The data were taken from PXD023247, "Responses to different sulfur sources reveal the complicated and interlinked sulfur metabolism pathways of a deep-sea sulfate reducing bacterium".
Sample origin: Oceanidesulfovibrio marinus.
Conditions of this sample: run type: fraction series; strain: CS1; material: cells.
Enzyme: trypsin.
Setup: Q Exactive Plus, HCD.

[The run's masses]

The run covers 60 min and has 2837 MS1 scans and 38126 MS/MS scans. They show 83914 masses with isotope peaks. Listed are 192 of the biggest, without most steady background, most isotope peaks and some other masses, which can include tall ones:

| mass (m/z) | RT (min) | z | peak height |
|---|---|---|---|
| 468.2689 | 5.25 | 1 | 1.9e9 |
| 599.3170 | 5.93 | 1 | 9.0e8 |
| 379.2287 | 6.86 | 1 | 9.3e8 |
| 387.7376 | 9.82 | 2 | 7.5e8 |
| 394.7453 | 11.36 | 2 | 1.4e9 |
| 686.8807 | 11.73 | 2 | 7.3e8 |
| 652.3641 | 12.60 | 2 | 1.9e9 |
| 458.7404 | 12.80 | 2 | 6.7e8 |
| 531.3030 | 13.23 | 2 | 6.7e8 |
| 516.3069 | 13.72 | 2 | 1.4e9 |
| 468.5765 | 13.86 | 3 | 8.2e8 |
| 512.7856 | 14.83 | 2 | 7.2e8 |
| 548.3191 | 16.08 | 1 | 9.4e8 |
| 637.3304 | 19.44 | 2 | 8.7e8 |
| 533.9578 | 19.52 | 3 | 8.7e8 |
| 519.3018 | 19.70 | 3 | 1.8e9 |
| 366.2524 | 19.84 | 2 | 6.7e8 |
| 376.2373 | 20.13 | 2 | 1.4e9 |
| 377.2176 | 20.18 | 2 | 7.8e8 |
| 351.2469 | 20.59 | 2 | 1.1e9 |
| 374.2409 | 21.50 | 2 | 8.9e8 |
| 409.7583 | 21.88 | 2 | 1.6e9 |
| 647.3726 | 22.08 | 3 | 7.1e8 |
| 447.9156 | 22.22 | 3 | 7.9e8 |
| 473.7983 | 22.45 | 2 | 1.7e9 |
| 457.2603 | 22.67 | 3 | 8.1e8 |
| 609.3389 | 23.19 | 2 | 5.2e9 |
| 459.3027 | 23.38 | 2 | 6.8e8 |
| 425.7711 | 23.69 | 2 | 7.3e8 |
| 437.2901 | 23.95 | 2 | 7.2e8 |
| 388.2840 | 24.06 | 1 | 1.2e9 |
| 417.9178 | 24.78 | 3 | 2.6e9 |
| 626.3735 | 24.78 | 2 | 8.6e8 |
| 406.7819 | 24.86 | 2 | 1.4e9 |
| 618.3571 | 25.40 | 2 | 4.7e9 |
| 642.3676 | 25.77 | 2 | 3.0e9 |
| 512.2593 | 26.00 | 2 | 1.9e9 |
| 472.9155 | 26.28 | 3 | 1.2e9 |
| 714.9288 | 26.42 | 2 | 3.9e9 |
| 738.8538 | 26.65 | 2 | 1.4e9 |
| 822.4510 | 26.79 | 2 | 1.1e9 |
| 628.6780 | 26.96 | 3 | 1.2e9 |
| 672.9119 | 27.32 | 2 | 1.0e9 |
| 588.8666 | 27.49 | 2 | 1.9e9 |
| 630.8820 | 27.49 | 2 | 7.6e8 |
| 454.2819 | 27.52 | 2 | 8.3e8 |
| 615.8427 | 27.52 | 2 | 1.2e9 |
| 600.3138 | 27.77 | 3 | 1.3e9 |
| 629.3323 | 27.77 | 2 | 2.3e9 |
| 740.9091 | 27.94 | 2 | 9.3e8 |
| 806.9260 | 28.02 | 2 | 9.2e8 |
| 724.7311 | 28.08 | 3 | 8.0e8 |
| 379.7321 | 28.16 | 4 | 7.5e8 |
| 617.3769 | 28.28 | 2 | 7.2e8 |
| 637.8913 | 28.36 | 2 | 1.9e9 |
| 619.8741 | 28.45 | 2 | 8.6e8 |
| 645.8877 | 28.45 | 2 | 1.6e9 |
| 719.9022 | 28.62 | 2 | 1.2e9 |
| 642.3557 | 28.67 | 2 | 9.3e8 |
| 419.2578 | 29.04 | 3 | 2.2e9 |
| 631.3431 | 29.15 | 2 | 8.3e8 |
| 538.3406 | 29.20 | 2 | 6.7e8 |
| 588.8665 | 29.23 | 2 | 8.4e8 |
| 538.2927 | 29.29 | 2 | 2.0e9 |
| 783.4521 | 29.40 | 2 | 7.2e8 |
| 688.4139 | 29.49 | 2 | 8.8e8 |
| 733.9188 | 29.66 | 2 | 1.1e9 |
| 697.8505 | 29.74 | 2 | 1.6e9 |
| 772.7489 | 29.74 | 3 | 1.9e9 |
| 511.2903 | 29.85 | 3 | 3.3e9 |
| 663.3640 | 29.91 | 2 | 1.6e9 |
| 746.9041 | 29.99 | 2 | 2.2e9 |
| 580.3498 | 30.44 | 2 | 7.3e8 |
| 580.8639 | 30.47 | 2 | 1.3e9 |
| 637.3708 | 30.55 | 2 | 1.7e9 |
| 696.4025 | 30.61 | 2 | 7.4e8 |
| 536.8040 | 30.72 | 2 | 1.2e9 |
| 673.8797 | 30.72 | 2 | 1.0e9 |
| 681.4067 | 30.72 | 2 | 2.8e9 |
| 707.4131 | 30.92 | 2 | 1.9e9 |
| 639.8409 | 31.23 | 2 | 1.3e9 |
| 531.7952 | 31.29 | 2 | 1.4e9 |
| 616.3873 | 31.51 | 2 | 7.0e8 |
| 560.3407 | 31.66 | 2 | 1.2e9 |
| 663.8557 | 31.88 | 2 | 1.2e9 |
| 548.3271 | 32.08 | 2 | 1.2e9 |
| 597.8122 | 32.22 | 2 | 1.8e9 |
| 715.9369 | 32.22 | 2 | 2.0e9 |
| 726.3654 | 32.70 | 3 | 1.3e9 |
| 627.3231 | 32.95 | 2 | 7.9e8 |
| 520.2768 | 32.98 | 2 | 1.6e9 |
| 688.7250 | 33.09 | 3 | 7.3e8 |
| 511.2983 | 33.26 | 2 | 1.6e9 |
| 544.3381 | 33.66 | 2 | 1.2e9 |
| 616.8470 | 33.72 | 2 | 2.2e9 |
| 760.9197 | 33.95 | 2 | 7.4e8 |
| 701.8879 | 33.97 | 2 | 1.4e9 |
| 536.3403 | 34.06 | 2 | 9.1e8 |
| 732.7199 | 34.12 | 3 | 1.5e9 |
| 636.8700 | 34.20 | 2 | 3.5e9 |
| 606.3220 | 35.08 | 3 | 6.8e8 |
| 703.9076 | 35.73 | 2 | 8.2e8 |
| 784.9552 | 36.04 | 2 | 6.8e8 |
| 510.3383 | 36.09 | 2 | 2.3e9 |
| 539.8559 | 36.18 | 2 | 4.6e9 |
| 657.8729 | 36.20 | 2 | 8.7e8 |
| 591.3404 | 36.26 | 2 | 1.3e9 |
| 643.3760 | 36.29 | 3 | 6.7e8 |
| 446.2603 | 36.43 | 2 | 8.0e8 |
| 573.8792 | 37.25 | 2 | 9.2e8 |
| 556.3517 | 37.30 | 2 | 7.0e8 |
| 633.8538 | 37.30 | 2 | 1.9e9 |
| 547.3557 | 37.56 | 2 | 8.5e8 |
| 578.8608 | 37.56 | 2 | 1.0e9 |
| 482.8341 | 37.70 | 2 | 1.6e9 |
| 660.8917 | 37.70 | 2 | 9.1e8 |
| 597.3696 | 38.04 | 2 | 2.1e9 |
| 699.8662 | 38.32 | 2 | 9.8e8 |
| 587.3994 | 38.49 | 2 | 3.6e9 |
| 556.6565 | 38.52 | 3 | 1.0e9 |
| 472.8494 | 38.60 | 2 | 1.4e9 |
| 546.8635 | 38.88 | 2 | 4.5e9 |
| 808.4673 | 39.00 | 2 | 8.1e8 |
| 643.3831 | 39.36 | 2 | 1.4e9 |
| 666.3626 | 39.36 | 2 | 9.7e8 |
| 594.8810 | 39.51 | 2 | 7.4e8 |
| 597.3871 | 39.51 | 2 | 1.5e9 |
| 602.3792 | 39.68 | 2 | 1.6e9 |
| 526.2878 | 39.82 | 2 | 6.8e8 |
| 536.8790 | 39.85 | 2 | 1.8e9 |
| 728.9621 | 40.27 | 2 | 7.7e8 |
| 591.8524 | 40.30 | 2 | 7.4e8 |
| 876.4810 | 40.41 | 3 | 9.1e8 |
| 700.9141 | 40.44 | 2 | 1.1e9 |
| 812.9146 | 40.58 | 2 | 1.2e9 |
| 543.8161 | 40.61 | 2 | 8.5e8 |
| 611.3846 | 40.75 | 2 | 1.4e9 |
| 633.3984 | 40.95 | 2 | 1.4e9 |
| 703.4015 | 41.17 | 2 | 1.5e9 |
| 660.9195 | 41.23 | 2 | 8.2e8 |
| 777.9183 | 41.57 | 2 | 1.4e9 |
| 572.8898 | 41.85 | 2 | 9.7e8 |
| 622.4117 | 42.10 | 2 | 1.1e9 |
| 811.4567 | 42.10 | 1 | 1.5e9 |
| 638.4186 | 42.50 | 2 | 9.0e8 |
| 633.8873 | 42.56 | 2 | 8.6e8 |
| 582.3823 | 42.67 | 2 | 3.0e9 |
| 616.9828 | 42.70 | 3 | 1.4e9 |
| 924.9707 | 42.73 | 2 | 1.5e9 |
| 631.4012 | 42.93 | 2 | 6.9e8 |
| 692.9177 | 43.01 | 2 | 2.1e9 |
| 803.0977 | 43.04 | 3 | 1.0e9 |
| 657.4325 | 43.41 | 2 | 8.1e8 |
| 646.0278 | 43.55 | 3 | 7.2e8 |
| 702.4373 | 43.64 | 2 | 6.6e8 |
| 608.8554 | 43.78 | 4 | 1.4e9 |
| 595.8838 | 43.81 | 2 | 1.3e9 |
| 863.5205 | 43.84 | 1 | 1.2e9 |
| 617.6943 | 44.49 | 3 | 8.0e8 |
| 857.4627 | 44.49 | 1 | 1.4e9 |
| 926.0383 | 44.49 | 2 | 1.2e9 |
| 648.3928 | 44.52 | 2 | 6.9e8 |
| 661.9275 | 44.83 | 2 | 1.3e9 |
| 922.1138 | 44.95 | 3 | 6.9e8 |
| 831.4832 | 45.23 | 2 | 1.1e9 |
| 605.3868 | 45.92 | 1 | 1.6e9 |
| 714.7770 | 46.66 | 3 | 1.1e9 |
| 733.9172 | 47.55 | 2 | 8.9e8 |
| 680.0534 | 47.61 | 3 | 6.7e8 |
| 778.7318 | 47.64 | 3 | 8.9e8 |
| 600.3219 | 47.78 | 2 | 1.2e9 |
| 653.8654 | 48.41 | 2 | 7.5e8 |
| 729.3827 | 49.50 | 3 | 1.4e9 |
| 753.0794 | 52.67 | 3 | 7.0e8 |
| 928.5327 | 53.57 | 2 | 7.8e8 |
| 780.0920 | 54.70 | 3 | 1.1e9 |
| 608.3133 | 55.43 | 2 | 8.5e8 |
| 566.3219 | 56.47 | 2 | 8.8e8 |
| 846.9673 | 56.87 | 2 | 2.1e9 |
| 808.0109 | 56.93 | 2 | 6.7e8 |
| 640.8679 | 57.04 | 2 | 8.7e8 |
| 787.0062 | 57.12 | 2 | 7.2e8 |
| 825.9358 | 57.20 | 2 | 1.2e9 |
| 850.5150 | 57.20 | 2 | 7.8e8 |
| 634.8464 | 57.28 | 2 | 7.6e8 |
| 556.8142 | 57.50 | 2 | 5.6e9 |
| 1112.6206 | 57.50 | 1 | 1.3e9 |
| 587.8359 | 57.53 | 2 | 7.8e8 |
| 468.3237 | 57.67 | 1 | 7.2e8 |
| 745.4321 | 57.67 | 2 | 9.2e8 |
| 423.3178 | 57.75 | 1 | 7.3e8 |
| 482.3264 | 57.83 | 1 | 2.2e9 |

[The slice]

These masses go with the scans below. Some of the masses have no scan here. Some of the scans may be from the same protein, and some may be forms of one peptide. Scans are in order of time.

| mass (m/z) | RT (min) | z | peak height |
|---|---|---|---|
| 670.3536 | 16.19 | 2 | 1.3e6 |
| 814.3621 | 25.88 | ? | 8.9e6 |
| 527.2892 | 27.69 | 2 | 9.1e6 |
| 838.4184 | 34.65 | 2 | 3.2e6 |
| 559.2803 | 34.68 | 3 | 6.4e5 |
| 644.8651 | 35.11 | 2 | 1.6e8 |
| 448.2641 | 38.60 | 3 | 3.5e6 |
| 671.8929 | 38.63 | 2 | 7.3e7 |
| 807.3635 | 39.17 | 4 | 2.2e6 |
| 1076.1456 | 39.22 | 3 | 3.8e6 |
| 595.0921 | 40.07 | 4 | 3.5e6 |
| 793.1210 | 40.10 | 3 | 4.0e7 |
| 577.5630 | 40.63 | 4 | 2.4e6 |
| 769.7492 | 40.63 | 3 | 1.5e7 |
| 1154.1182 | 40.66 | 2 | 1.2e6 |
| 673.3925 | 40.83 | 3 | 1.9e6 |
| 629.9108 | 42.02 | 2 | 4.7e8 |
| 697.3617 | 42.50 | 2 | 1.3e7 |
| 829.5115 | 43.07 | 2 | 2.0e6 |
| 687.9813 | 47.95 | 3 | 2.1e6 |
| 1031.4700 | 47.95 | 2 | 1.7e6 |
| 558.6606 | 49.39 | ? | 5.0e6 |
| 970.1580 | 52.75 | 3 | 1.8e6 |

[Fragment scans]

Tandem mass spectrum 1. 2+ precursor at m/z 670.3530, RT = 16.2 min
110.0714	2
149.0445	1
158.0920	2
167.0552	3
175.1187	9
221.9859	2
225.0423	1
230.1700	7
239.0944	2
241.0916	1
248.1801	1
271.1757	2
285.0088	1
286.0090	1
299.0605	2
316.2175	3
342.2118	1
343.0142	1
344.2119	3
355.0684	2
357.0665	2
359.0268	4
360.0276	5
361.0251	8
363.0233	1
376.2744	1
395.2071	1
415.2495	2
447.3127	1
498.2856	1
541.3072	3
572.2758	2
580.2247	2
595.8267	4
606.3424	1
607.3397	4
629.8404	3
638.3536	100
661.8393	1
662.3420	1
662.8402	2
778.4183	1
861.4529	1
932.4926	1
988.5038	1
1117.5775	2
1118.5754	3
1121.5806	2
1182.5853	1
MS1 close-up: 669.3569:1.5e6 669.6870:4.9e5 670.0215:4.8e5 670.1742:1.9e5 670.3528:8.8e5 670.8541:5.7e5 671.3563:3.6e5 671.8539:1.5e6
Fragment assignments:
m/z 158.0920: y1-NH3
m/z 175.1187: y1
m/z 230.1700: cleaved tag
m/z 271.1757: y2-NH3
m/z 316.2175: a1
m/z 342.2118: y3-NH3
m/z 344.2119: b1
m/z 415.2495: b2
m/z 498.2856: b3-CH4SO
m/z 638.3536: p-CH4SO^2
m/z 661.8393: p-NH3^2
m/z 662.3420: p-NH3^2 M+1
m/z 662.8402: p-NH3^2 M+2
m/z 778.4183: y6
m/z 861.4529: y7-CH4SO
m/z 932.4926: y8-CH4SO
m/z 988.5038: b7-CH4SO
Interpretation: (+229.16)-NAM(+15.99)YQQALR
Confidence: fairly confident
Protein: DUF4115 domain-containing protein (E8L03_04280, A0ABX6NC64)

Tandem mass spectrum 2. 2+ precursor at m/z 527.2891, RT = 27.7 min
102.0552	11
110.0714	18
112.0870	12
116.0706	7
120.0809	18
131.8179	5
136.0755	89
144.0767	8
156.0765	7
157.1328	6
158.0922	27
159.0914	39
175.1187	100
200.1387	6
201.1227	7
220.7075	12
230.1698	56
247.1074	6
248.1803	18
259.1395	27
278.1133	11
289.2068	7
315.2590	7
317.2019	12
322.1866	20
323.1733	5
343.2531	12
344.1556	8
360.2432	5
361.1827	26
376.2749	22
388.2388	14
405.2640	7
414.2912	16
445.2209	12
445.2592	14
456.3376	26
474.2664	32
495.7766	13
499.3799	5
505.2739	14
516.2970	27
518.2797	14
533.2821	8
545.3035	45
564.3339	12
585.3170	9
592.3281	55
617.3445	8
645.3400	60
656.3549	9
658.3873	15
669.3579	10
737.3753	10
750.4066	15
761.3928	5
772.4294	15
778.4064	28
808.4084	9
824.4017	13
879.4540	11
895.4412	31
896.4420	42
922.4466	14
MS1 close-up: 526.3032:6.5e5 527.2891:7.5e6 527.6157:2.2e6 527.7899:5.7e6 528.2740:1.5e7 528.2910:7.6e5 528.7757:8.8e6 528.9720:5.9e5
Fragment assignments:
m/z 112.0870: Imm-R-NH3
m/z 120.0809: Imm-F
m/z 158.0922: y1-NH3
m/z 159.0914: Imm-W
m/z 175.1187: y1
m/z 230.1698: cleaved tag
m/z 259.1395: y2-NH3
m/z 289.2068: a1
m/z 317.2019: b1
m/z 360.2432: a2
m/z 388.2388: b2
m/z 445.2209: y3-NH3
m/z 445.2592: b3
m/z 518.2797: p-H2O^2
m/z 564.3339: a4
m/z 592.3281: b4
m/z 737.3753: y6
m/z 778.4064: b5
m/z 879.4540: b6
Interpretation: (+229.16)-SAGFWTR
Confidence: confident
Protein: Betaine-aldehyde dehydrogenase (betB, A0ABX6NKS1)

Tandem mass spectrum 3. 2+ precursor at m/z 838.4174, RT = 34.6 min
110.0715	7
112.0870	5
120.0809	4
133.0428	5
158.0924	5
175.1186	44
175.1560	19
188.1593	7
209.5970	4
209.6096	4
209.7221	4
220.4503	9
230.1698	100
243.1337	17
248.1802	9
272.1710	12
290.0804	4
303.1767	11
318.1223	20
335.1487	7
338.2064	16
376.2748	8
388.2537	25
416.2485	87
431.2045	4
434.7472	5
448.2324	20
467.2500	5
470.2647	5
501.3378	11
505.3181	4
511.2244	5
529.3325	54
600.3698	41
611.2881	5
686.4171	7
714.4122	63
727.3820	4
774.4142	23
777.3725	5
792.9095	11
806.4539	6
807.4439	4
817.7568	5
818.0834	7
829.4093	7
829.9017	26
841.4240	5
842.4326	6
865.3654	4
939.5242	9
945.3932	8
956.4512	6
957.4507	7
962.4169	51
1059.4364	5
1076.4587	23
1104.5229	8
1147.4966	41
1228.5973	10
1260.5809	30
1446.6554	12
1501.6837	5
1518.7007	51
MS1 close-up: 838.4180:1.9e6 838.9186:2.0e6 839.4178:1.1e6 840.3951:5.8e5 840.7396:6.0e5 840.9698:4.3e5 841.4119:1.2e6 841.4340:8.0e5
Fragment assignments:
m/z 112.0870: Imm-R-NH3
m/z 133.0428: Imm-C(cam)
m/z 158.0924: y1-NH3
m/z 175.1186: y1
m/z 230.1698: cleaved tag
m/z 243.1337: internal-EI
m/z 290.0804: internal-C(+57.02)E
m/z 318.1223: y2-NH3
m/z 335.1487: y2
m/z 388.2537: a1
m/z 416.2485: b1
m/z 431.2045: y3-NH3
m/z 448.2324: y3
m/z 501.3378: a2
m/z 529.3325: b2
m/z 600.3698: b3
m/z 686.4171: a4
m/z 714.4122: b4
m/z 829.4093: p-H2O^2
m/z 829.9017: p-NH3^2
m/z 865.3654: y7
m/z 939.5242: b7
m/z 945.3932: y8-NH3
m/z 962.4169: y8
m/z 1059.4364: y9-NH3
m/z 1076.4587: y9
m/z 1147.4966: y10
m/z 1228.5973: b9
m/z 1260.5809: y11
Interpretation: (+229.16)-WIANPGAC(+57.02)EIC(+57.02)R
Confidence: confident
Protein: Uncharacterized protein (E8L03_16285, A0ABX6NIJ7)

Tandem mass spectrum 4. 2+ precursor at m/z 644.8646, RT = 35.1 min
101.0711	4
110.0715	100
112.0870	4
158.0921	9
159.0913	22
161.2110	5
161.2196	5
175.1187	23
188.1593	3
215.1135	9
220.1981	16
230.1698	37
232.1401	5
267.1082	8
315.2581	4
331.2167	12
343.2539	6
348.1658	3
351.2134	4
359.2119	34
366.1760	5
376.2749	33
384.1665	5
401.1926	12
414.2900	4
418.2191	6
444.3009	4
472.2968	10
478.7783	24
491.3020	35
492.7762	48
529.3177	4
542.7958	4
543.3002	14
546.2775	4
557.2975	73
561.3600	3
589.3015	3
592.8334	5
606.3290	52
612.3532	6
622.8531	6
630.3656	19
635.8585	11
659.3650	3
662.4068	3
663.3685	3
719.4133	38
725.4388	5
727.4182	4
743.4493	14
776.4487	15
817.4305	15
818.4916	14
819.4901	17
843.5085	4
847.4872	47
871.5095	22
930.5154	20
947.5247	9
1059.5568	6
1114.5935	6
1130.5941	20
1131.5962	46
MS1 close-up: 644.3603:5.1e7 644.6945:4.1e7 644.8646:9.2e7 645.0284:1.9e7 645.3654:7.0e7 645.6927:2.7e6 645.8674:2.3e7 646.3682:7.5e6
Fragment assignments:
m/z 101.0711: Imm-Q
m/z 112.0870: Imm-R-NH3
m/z 158.0921: y1-NH3
m/z 159.0913: Imm-W
m/z 175.1187: y1
m/z 215.1135: y2-NH3
m/z 230.1698: cleaved tag
m/z 232.1401: y2
m/z 331.2167: a1
m/z 359.2119: b1
m/z 401.1926: y3-NH3
m/z 418.2191: y3
m/z 444.3009: a2
m/z 472.2968: b2
m/z 529.3177: b3
m/z 546.2775: y4
m/z 612.3532: b4-H2O
m/z 630.3656: b4
m/z 635.8585: p-H2O^2
m/z 659.3650: y5
m/z 725.4388: b5-H2O
m/z 743.4493: b5
m/z 817.4305: y7
m/z 843.5085: a6
m/z 871.5095: b6
m/z 930.5154: y8
Interpretation: (+229.16)-EIGTIQWGR
Confidence: confident
Protein: Outer membrane homotrimeric porin (DQK91_00960, A0A6P1ZL49)

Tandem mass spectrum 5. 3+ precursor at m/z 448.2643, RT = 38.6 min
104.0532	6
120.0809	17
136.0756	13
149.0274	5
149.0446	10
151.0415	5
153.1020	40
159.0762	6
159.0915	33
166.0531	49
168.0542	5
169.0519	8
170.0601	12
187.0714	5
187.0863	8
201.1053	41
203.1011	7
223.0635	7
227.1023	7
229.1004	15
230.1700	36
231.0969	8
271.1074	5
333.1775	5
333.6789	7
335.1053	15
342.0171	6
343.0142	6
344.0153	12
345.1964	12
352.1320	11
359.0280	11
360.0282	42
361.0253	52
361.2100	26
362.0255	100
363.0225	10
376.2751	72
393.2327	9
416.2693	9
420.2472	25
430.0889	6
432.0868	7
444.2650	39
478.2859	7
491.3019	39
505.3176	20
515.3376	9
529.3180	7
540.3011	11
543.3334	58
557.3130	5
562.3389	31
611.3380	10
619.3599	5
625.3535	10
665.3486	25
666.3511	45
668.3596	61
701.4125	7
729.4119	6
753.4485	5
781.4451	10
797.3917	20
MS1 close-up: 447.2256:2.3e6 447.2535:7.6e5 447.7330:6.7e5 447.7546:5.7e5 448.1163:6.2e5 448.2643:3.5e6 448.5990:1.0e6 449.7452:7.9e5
Fragment assignments:
m/z 120.0809: Imm-F
m/z 136.0756: Imm-Y
m/z 230.1700: cleaved tag
m/z 376.2751: y1
m/z 393.2327: b1
m/z 491.3019: y2
m/z 540.3011: b2
m/z 562.3389: y3
m/z 611.3380: b3
m/z 668.3596: b4
m/z 753.4485: a5
m/z 781.4451: b5
Interpretation: (+229.16)-YFAGLADK(+229.16)
Confidence: fairly confident
Protein: Betaine-aldehyde dehydrogenase (betB, A0ABX6NKS1)

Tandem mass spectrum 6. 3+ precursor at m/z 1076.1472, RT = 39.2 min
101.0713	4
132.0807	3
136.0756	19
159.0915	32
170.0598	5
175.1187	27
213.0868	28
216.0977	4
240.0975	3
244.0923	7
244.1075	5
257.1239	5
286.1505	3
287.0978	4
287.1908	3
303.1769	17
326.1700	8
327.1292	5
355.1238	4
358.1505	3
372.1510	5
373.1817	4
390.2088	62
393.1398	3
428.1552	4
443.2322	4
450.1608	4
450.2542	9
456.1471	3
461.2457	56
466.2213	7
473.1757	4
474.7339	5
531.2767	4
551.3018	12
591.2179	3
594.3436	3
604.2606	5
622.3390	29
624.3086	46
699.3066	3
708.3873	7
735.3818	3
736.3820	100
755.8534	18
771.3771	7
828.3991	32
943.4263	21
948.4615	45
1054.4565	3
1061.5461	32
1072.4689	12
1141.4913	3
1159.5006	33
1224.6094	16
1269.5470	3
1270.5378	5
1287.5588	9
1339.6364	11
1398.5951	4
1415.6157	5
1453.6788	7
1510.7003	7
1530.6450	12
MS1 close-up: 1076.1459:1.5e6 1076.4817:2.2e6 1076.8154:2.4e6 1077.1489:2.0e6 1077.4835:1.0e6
Fragment assignments:
m/z 101.0713: Imm-Q
m/z 136.0756: Imm-Y
m/z 159.0915: Imm-W
m/z 175.1187: y1
m/z 213.0868: internal-PD
m/z 216.0977: internal-QS
m/z 244.0923: internal-DQ
m/z 244.1075: internal-GW
m/z 257.1239: internal-QQ
m/z 286.1505: y2-NH3
m/z 287.0978: internal-DNG
m/z 287.1908: b1
m/z 303.1769: y2
m/z 326.1700: internal-PDL
m/z 327.1292: internal-NPD
m/z 358.1505: internal-NGW
m/z 372.1510: internal-DQQ
m/z 373.1817: y3-NH3
m/z 390.2088: y3
m/z 393.1398: internal-YDN
m/z 443.2322: y4-H2O
m/z 450.1608: internal-YDNG
m/z 450.2542: b2
m/z 461.2457: y4
m/z 473.1757: internal-DNGW
m/z 551.3018: b3
m/z 594.3436: a4
m/z 604.2606: internal-PDLYD
m/z 622.3390: b4
m/z 624.3086: y5
m/z 699.3066: y12-H2O^2
m/z 708.3873: a5
m/z 736.3820: b5
m/z 771.3771: y6
m/z 828.3991: y7
m/z 943.4263: y8
m/z 948.4615: b7
m/z 1054.4565: y9-H2O
m/z 1061.5461: b8
m/z 1072.4689: y9
m/z 1141.4913: y10-H2O
m/z 1159.5006: y10
m/z 1224.6094: b9
m/z 1269.5470: y11-H2O
m/z 1270.5378: y11-NH3
m/z 1287.5588: y11
m/z 1339.6364: b10
m/z 1398.5951: y12-NH3
m/z 1415.6157: y12
m/z 1453.6788: b11
m/z 1510.7003: b12
m/z 1530.6450: y13
Interpretation: (+229.16)-GYTANPDLYDNGWDQQSEDGFYASQR
Confidence: confident
Protein: Outer membrane homotrimeric porin (DQK91_00960, A0A6P1ZL49)

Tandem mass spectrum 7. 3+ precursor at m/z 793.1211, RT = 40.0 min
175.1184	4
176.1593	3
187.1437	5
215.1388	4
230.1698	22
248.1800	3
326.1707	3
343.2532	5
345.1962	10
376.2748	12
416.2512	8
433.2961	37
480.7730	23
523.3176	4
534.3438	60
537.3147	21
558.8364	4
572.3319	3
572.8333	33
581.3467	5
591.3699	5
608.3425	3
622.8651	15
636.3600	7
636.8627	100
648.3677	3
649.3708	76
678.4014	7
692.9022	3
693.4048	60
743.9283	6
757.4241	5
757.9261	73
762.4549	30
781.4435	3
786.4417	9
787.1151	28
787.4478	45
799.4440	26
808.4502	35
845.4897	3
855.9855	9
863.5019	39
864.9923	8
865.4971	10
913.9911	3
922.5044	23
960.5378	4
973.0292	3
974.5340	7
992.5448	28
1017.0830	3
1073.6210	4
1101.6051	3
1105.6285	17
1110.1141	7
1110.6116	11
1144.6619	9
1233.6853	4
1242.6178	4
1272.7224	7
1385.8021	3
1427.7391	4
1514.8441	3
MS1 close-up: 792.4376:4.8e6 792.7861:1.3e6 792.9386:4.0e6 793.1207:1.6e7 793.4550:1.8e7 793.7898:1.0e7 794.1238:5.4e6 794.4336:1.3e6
Fragment assignments:
m/z 187.1437: internal-TL-CO
m/z 215.1388: internal-TL
m/z 230.1698: cleaved tag
m/z 345.1962: b1
m/z 376.2748: y1
m/z 416.2512: b3^2
m/z 433.2961: y2
m/z 480.7730: b4^2
m/z 534.3438: y3
m/z 537.3147: b5^2
m/z 572.8333: b6^2
m/z 608.3425: y9-H2O^2
m/z 636.8627: b7^2
m/z 649.3708: y4
m/z 693.4048: b8^2
m/z 757.9261: b9^2
m/z 762.4549: y5
m/z 787.1151: p-H2O^3
m/z 787.4478: p-NH3^3
m/z 799.4440: b10-H2O^2
m/z 808.4502: b10^2
m/z 845.4897: y6-H2O
m/z 855.9855: b11-H2O^2
m/z 863.5019: y6
m/z 864.9923: b11^2
m/z 865.4971: b11^2 M+1
m/z 913.9911: b12-NH3^2
m/z 922.5044: b12^2
m/z 960.5378: b4
m/z 973.0292: b13^2
m/z 974.5340: y7-H2O
m/z 992.5448: y7
m/z 1017.0830: y14^2
m/z 1073.6210: b5
m/z 1105.6285: y8
m/z 1144.6619: b6
m/z 1233.6853: y9
m/z 1272.7224: b7
m/z 1385.8021: b8
m/z 1514.8441: b9
Interpretation: (+229.16)-DK(+229.16)EELAQLETLDTGK(+229.16)
Confidence: confident
Protein: Betaine-aldehyde dehydrogenase (betB, A0ABX6NKS1)

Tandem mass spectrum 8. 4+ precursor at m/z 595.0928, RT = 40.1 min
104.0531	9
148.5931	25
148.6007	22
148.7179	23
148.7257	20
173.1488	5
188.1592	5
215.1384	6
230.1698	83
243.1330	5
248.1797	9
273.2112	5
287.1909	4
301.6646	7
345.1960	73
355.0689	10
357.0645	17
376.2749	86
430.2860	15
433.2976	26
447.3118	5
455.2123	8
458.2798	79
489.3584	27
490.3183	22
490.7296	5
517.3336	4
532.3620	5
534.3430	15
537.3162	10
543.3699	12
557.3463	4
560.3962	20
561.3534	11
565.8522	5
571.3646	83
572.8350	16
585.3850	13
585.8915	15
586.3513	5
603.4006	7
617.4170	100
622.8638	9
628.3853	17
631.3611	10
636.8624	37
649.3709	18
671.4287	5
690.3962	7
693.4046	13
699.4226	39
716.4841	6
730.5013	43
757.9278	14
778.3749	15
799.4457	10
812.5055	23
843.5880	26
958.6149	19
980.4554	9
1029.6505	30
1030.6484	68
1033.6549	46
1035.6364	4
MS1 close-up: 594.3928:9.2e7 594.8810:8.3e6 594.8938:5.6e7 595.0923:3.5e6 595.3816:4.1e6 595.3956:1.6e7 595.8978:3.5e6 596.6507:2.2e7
Same neutral mass as scan 7, in a different charge state and at about the same time. The peaks in common include scan 7's b6^2, b7^2, b8^2, b9^2, y1, y2, y3 and y4.
Fragment assignments:
m/z 230.1698: cleaved tag
m/z 345.1960: b1
m/z 376.2749: y1
m/z 433.2976: y2
m/z 534.3430: y3
m/z 537.3162: b5^2
m/z 572.8350: b6^2
m/z 631.3611: y4-H2O
m/z 636.8624: b7^2
m/z 649.3709: y4
m/z 693.4046: b8^2
m/z 757.9278: b9^2
m/z 799.4457: b10-H2O^2
Interpretation: (+229.16)-DK(+229.16)EELAQLETLDTGK(+229.16)
Confidence: confident
Protein: Betaine-aldehyde dehydrogenase (betB, A0ABX6NKS1)
Probable co-eluting peptide: (+229.16)-DLIGAIK(+229.16) (2+), giving b2 458.2798, y2 489.3584, y3 560.3962, b3 571.3646, y4 617.4170, b4 628.3853, b5 699.4226, y5 730.5013, b6 812.5055, y6 843.5880

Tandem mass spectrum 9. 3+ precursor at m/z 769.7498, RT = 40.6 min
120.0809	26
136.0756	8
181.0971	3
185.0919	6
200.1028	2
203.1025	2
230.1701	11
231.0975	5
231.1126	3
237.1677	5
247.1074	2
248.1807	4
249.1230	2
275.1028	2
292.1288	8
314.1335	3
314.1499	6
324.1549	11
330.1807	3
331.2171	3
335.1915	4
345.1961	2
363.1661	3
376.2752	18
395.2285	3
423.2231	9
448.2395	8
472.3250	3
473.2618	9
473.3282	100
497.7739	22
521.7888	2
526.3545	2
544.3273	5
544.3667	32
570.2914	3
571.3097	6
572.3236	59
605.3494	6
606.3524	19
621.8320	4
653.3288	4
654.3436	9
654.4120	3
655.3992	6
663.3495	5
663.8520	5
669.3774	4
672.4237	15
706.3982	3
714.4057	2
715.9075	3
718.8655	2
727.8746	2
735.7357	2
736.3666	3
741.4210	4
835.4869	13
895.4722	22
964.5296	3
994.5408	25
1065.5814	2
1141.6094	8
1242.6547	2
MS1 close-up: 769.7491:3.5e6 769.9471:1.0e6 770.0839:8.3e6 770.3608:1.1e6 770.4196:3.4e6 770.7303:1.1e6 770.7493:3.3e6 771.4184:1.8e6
Fragment assignments:
m/z 120.0809: Imm-F
m/z 136.0756: Imm-Y
m/z 185.0919: internal-TT-H2O
m/z 200.1028: internal-QA
m/z 203.1025: internal-TT
m/z 230.1701: cleaved tag
m/z 231.0975: internal-TE
m/z 231.1126: internal-FT-H2O
m/z 237.1677: y2^2
m/z 249.1230: internal-FT
m/z 292.1288: internal-YQ
m/z 324.1549: internal-PPE
m/z 345.1961: b1
m/z 363.1661: internal-YQA
m/z 376.2752: y1
m/z 423.2231: internal-VPPE
m/z 473.3282: y2
m/z 526.3545: y3-H2O
m/z 544.3273: a3
m/z 544.3667: y3
m/z 570.2914: internal-PPEVF
m/z 572.3236: b3
m/z 654.4120: y4-H2O
m/z 655.3992: y4-NH3
m/z 669.3774: b4
m/z 672.4237: y4
m/z 835.4869: y5
m/z 895.4722: b6
m/z 964.5296: y6
m/z 994.5408: b7
m/z 1065.5814: y7
m/z 1141.6094: b8
m/z 1242.6547: b9
Interpretation: (+229.16)-DQVPPEVFTTEYQAPK(+229.16)
Confidence: confident
Protein: ABC transporter substrate-binding protein (E8L03_05610, A0ABX6NCW1)

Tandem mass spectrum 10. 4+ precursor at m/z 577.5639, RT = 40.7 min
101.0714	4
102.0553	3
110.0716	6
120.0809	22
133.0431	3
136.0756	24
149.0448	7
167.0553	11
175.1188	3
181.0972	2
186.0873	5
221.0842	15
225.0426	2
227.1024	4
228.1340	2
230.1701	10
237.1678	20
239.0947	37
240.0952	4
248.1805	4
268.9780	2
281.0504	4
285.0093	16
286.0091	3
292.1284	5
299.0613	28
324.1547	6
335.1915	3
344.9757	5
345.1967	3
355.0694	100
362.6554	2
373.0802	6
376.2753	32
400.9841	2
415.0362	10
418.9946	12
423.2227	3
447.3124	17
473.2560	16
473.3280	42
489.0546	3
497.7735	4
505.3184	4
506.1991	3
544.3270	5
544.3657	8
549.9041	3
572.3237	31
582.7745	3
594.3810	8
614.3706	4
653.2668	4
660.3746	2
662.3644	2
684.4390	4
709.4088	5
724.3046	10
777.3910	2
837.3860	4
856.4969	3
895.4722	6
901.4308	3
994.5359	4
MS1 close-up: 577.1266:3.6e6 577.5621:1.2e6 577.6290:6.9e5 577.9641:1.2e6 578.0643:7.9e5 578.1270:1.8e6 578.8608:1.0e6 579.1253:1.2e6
Same neutral mass as scan 9, at another charge and at about the same time. Recurring here: that scan's b1, b3, b6, b7, y1, y2, y2^2 and y3.
Fragment assignments:
m/z 101.0714: Imm-Q
m/z 102.0553: Imm-E
m/z 120.0809: Imm-F
m/z 136.0756: Imm-Y
m/z 230.1701: cleaved tag
m/z 237.1678: y2^2
m/z 324.1547: internal-PPE
m/z 345.1967: b1
m/z 376.2753: y1
m/z 423.2227: internal-VPPE
m/z 473.2560: b2
m/z 473.3280: y2
m/z 544.3270: a3
m/z 544.3657: y3
m/z 572.3237: b3
m/z 895.4722: b6
m/z 994.5359: b7
Interpretation: (+229.16)-DQVPPEVFTTEYQAPK(+229.16)
Confidence: confident
Protein: ABC transporter substrate-binding protein (E8L03_05610, A0ABX6NCW1)

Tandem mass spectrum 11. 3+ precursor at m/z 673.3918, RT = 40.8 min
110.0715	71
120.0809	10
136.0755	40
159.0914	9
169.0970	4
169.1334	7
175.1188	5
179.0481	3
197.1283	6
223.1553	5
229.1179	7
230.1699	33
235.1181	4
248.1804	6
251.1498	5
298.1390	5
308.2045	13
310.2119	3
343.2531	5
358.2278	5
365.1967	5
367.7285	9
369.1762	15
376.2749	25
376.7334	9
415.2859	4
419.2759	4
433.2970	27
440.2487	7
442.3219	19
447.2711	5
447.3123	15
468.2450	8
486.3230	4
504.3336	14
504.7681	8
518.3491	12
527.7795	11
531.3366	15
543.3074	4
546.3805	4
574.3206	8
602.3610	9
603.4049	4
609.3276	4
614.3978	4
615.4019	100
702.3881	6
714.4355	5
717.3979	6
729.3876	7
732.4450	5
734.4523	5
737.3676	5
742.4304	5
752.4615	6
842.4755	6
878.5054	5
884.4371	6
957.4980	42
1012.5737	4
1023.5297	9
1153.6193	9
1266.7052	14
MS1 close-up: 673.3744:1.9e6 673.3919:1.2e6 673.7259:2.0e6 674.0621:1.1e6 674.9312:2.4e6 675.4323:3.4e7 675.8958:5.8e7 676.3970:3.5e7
Fragment assignments:
m/z 110.0715: Imm-H
m/z 159.0914: Imm-W
m/z 169.0970: internal-PA
m/z 169.1334: internal-PV-CO
m/z 197.1283: internal-PV
m/z 223.1553: internal-LH-CO
m/z 229.1179: internal-LD
m/z 230.1699: cleaved tag
m/z 235.1181: internal-HP
m/z 251.1498: internal-LH
m/z 308.2045: y4^2
m/z 310.2119: internal-PVL
m/z 358.2278: b1
m/z 376.2749: y1
m/z 376.7334: y5^2
m/z 447.2711: internal-PVLH
m/z 447.3123: y2
m/z 518.3491: y3
m/z 531.3366: y8^2
m/z 543.3074: b3
m/z 615.4019: y4
m/z 702.3881: b10^2
m/z 729.3876: b4
m/z 752.4615: y5
m/z 842.4755: b5
m/z 957.4980: b6
m/z 1153.6193: b8
m/z 1266.7052: b9
Interpretation: (+229.16)-QQGWLDPVLHPAAK(+229.16)
Confidence: confident
Protein: Branched-chain amino acid ABC transporter permease (livM, A0A6P1ZNQ5)

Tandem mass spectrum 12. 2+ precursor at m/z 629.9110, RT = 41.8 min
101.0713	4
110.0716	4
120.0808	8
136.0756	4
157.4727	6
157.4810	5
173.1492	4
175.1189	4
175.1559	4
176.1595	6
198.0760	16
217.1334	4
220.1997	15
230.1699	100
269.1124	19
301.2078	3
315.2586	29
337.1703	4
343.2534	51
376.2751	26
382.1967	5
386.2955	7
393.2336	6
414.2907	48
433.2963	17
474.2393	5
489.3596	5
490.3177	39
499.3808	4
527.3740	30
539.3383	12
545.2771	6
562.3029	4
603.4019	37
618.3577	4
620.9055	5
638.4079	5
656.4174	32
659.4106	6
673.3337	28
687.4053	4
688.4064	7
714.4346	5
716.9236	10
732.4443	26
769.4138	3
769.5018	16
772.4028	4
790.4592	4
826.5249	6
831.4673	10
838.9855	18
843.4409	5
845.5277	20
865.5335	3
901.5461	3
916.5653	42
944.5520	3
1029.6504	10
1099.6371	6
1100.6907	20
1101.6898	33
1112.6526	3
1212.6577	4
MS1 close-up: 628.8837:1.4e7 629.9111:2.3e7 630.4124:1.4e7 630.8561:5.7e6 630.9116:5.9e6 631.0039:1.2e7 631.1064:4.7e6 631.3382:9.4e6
Fragment assignments:
m/z 230.1699: cleaved tag
m/z 315.2586: a1
m/z 343.2534: b1
m/z 376.2751: y1
m/z 386.2955: a2
m/z 414.2907: b2
m/z 433.2963: y2
m/z 490.3177: y3
m/z 499.3808: a3
m/z 527.3740: b3
m/z 603.4019: y4
m/z 620.9055: p-H2O^2
m/z 638.4079: b4-H2O
m/z 656.4174: b4
m/z 714.4346: y5-H2O
m/z 732.4443: y5
m/z 769.5018: b5
m/z 826.5249: b6
m/z 845.5277: y6
m/z 865.5335: b7-H2O
m/z 916.5653: y7
Interpretation: (+229.16)-IALELGGK(+229.16)
Confidence: confident
Protein: Betaine-aldehyde dehydrogenase (betB, A0ABX6NKS1)
Probable co-eluting peptide: (+229.16)-EDAQVAPFDEVK(+229.16)DQLK(+229.16) (4+), giving b2 474.2393, y2 489.3596, b3 545.2771, b4 673.3337, b5 772.4028, b6 843.4409

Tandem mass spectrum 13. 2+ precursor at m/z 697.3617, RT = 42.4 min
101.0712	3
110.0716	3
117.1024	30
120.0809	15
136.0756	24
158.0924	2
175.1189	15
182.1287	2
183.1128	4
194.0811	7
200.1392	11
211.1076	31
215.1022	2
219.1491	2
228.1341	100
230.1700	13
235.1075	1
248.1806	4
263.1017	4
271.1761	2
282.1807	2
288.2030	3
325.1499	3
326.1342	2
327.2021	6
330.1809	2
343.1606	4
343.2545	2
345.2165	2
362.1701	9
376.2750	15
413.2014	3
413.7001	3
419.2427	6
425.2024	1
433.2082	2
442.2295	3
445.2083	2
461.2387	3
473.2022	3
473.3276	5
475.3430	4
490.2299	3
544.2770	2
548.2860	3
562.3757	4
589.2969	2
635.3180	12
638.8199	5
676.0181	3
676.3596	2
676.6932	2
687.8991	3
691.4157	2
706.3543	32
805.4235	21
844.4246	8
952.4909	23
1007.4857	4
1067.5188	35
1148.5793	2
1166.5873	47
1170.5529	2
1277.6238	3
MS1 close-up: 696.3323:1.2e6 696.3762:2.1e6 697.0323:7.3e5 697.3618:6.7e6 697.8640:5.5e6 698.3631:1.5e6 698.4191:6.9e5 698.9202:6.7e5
Fragment assignments:
m/z 101.0712: Imm-Q
m/z 120.0809: Imm-F
m/z 158.0924: y1-NH3
m/z 175.1189: y1
m/z 200.1392: a2
m/z 211.1076: b2-NH3
m/z 215.1022: internal-VD
m/z 228.1341: b2
m/z 235.1075: internal-DF-CO
m/z 263.1017: internal-DF
m/z 271.1761: y2-NH3
m/z 288.2030: y2
m/z 327.2021: b3
m/z 343.1606: internal-QVD
m/z 362.1701: internal-VDF
m/z 419.2427: y3
m/z 425.2024: b4-NH3
m/z 433.2082: internal-DFVA
m/z 442.2295: b4
m/z 461.2387: internal-VDFV
m/z 490.2299: internal-QVDF
m/z 548.2860: y4
m/z 589.2969: b5
m/z 635.3180: y5
m/z 638.8199: y11-H2O^2
m/z 706.3543: y6
m/z 805.4235: y7
m/z 952.4909: y8
m/z 1067.5188: y9
m/z 1148.5793: y10-H2O
m/z 1166.5873: y10
m/z 1277.6238: y11-NH3
Interpretation: VQVDFVASEMLR
Confidence: confident
Protein: Outer membrane homotrimeric porin (DQK91_00960, A0A6P1ZL49)

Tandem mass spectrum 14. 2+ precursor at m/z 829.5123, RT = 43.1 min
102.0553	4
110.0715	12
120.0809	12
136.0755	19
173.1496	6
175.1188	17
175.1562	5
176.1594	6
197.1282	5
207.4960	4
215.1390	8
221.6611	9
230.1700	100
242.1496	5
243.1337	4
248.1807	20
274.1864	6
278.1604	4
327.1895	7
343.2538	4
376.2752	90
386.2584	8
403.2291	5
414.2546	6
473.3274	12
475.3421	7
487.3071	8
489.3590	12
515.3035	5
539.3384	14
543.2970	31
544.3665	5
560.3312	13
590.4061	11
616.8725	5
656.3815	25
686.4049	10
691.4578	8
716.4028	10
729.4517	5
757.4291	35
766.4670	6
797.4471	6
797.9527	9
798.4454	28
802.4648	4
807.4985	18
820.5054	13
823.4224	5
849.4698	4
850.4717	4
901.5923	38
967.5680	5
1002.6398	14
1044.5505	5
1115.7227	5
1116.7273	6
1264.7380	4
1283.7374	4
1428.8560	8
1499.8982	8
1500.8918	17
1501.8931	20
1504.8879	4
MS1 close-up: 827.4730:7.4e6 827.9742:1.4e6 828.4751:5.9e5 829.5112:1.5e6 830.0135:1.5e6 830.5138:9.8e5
Fragment assignments:
m/z 102.0553: Imm-E
m/z 230.1700: cleaved tag
m/z 376.2752: y1
m/z 386.2584: a2
m/z 414.2546: b2
m/z 489.3590: y2
m/z 515.3035: a3
m/z 543.2970: b3
m/z 590.4061: y3
m/z 656.3815: b4
m/z 691.4578: y4
m/z 757.4291: b5
m/z 820.5054: p-H2O^2
m/z 901.5923: y6
m/z 967.5680: b7
m/z 1002.6398: y7
m/z 1115.7227: y8
m/z 1116.7273: y8 M+1
m/z 1264.7380: b10-H2O
Interpretation: (+229.16)-PSEITPLTTIK(+229.16)
Confidence: confident
Protein: Betaine-aldehyde dehydrogenase (betB, A0ABX6NKS1)

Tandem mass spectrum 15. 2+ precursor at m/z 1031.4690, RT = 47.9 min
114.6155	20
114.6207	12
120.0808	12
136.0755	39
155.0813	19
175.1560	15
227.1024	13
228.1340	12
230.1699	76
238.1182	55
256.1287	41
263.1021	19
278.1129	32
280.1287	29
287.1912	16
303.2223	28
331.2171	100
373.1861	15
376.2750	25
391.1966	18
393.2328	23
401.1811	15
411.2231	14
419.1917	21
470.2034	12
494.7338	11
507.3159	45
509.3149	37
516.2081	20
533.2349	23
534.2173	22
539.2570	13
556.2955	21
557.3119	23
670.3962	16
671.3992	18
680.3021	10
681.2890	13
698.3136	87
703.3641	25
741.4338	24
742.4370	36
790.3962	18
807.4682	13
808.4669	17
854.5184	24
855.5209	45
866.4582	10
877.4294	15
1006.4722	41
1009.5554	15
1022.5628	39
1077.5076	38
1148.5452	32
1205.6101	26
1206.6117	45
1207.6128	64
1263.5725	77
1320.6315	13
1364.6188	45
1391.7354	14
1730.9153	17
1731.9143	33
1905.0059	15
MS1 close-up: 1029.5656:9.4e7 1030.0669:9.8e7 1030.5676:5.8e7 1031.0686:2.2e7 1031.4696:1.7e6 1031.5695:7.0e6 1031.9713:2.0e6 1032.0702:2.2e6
Fragment assignments:
m/z 120.0808: Imm-F
m/z 136.0755: Imm-Y
m/z 230.1699: cleaved tag
m/z 238.1182: internal-TPG-H2O
m/z 256.1287: internal-TPG
m/z 263.1021: y2-NH3
m/z 280.1287: y2
m/z 393.2328: b1
m/z 419.1917: internal-PGTY
m/z 533.2349: internal-PGTYN
m/z 556.2955: b2
m/z 680.3021: y6-H2O
m/z 681.2890: y6-NH3
m/z 698.3136: y6
m/z 703.3641: b3
m/z 790.3962: b4
m/z 877.4294: b5
m/z 1006.4722: b6
m/z 1077.5076: b7
m/z 1148.5452: b8
m/z 1263.5725: b9
m/z 1364.6188: b10
Interpretation: (+229.16)-YYFSSEAADTPGTYNF
Confidence: confident
Protein: ABC transporter substrate-binding protein (E8L03_05610, A0ABX6NCW1)

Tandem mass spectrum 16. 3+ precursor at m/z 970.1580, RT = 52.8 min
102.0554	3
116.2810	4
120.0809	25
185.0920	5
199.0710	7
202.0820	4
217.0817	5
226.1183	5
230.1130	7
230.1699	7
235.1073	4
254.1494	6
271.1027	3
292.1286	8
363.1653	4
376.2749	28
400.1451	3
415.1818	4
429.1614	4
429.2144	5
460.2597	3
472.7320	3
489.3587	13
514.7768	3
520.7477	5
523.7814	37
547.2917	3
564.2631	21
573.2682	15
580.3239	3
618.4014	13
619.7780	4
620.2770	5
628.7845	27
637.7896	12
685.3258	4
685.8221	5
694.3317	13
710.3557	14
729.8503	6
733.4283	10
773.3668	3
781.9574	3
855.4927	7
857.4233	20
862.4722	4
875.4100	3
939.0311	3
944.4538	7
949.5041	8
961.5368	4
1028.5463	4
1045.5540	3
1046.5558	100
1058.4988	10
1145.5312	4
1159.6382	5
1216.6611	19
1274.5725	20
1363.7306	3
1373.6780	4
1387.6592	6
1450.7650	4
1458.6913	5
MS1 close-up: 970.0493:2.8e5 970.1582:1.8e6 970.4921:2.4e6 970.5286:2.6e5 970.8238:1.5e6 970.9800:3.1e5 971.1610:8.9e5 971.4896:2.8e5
Fragment assignments:
m/z 102.0554: Imm-E
m/z 120.0809: Imm-F
m/z 185.0920: internal-PS
m/z 199.0710: internal-ES-H2O
m/z 202.0820: internal-SN
m/z 217.0817: internal-ES
m/z 230.1699: cleaved tag
m/z 235.1073: internal-FS
m/z 292.1286: internal-SFG
m/z 363.1653: internal-ASFG
m/z 376.2749: y1
m/z 429.1614: internal-PSED
m/z 460.2597: b2
m/z 489.3587: y2
m/z 514.7768: y7-H2O^2
m/z 523.7814: y7^2
m/z 547.2917: b3
m/z 580.3239: y8^2
m/z 618.4014: y3
m/z 710.3557: b4
m/z 733.4283: y4
m/z 857.4233: b5
m/z 862.4722: y5
m/z 944.4538: b6
m/z 949.5041: y6
m/z 1028.5463: y7-H2O
m/z 1046.5558: y7
m/z 1058.4988: b7
m/z 1145.5312: b8
m/z 1159.6382: y8
m/z 1216.6611: y9
m/z 1274.5725: b9
m/z 1363.7306: y10
m/z 1387.6592: b10
m/z 1450.7650: y11
m/z 1458.6913: b11
Interpretation: (+229.16)-TESYFSNSELASFGLPSEDELK(+229.16)
Confidence: confident
Protein: ABC transporter substrate-binding protein (E8L03_05610, A0ABX6NCW1)

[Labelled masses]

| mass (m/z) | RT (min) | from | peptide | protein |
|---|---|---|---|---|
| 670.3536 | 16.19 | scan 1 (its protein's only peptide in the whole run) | (+229.16)-NAM(+15.99)YQQALR | DUF4115 domain-containing protein (A0ABX6NC64) (rests on one peptide) |
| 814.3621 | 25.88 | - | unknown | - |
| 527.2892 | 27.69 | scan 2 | (+229.16)-SAGFWTR | betB |
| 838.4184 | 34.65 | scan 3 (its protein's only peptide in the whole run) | (+229.16)-WIANPGAC(+57.02)EIC(+57.02)R | Uncharacterized protein (A0ABX6NIJ7) (rests on one peptide) |
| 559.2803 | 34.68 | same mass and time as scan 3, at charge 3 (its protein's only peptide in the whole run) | (+229.16)-WIANPGAC(+57.02)EIC(+57.02)R | Uncharacterized protein (A0ABX6NIJ7) (rests on one peptide) |
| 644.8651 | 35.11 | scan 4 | (+229.16)-EIGTIQWGR | Outer membrane homotrimeric porin (A0A6P1ZL49) |
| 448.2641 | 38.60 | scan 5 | (+229.16)-YFAGLADK(+229.16) | betB |
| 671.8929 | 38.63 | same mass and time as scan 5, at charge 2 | (+229.16)-YFAGLADK(+229.16) | betB |
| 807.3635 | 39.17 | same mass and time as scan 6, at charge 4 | (+229.16)-GYTANPDLYDNGWDQQSEDGFYASQR | Outer membrane homotrimeric porin (A0A6P1ZL49) |
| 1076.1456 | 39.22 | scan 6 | (+229.16)-GYTANPDLYDNGWDQQSEDGFYASQR | Outer membrane homotrimeric porin (A0A6P1ZL49) |
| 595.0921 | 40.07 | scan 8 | (+229.16)-DK(+229.16)EELAQLETLDTGK(+229.16) | betB |
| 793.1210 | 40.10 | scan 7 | (+229.16)-DK(+229.16)EELAQLETLDTGK(+229.16) | betB |
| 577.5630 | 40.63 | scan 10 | (+229.16)-DQVPPEVFTTEYQAPK(+229.16) | ABC transporter substrate-binding protein (A0ABX6NCW1) |
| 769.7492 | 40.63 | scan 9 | (+229.16)-DQVPPEVFTTEYQAPK(+229.16) | ABC transporter substrate-binding protein (A0ABX6NCW1) |
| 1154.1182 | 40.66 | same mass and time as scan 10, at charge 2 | (+229.16)-DQVPPEVFTTEYQAPK(+229.16) | ABC transporter substrate-binding protein (A0ABX6NCW1) |
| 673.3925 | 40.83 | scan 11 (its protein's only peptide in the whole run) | (+229.16)-QQGWLDPVLHPAAK(+229.16) | livM (rests on one peptide) |
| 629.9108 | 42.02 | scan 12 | (+229.16)-IALELGGK(+229.16) | betB |
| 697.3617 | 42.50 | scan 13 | VQVDFVASEMLR | Outer membrane homotrimeric porin (A0A6P1ZL49) |
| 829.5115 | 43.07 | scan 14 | (+229.16)-PSEITPLTTIK(+229.16) | betB |
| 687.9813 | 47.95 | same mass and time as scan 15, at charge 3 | (+229.16)-YYFSSEAADTPGTYNF | ABC transporter substrate-binding protein (A0ABX6NCW1) |
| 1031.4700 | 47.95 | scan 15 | (+229.16)-YYFSSEAADTPGTYNF | ABC transporter substrate-binding protein (A0ABX6NCW1) |
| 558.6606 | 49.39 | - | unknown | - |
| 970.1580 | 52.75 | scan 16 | (+229.16)-TESYFSNSELASFGLPSEDELK(+229.16) | ABC transporter substrate-binding protein (A0ABX6NCW1) |

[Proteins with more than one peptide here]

- Scans 2, 5, 7, 8, 12 and 14: 5 peptides of Betaine-aldehyde dehydrogenase (betB, A0ABX6NKS1). These scans cover residues 81-95, 113-120, 176-186, 247-254 and 414-420 of its 491 residues.
- Scans 4, 6 and 13: 3 peptides of Outer membrane homotrimeric porin (DQK91_00960, A0A6P1ZL49). These scans cover residues 37-62, 65-76 and 82-90 of its 534 residues.
- Scans 9, 10, 15 and 16: 3 peptides of ABC transporter substrate-binding protein (E8L03_05610, A0ABX6NCW1). These scans cover residues 355-376, 383-398 and 502-517 of its 607 residues.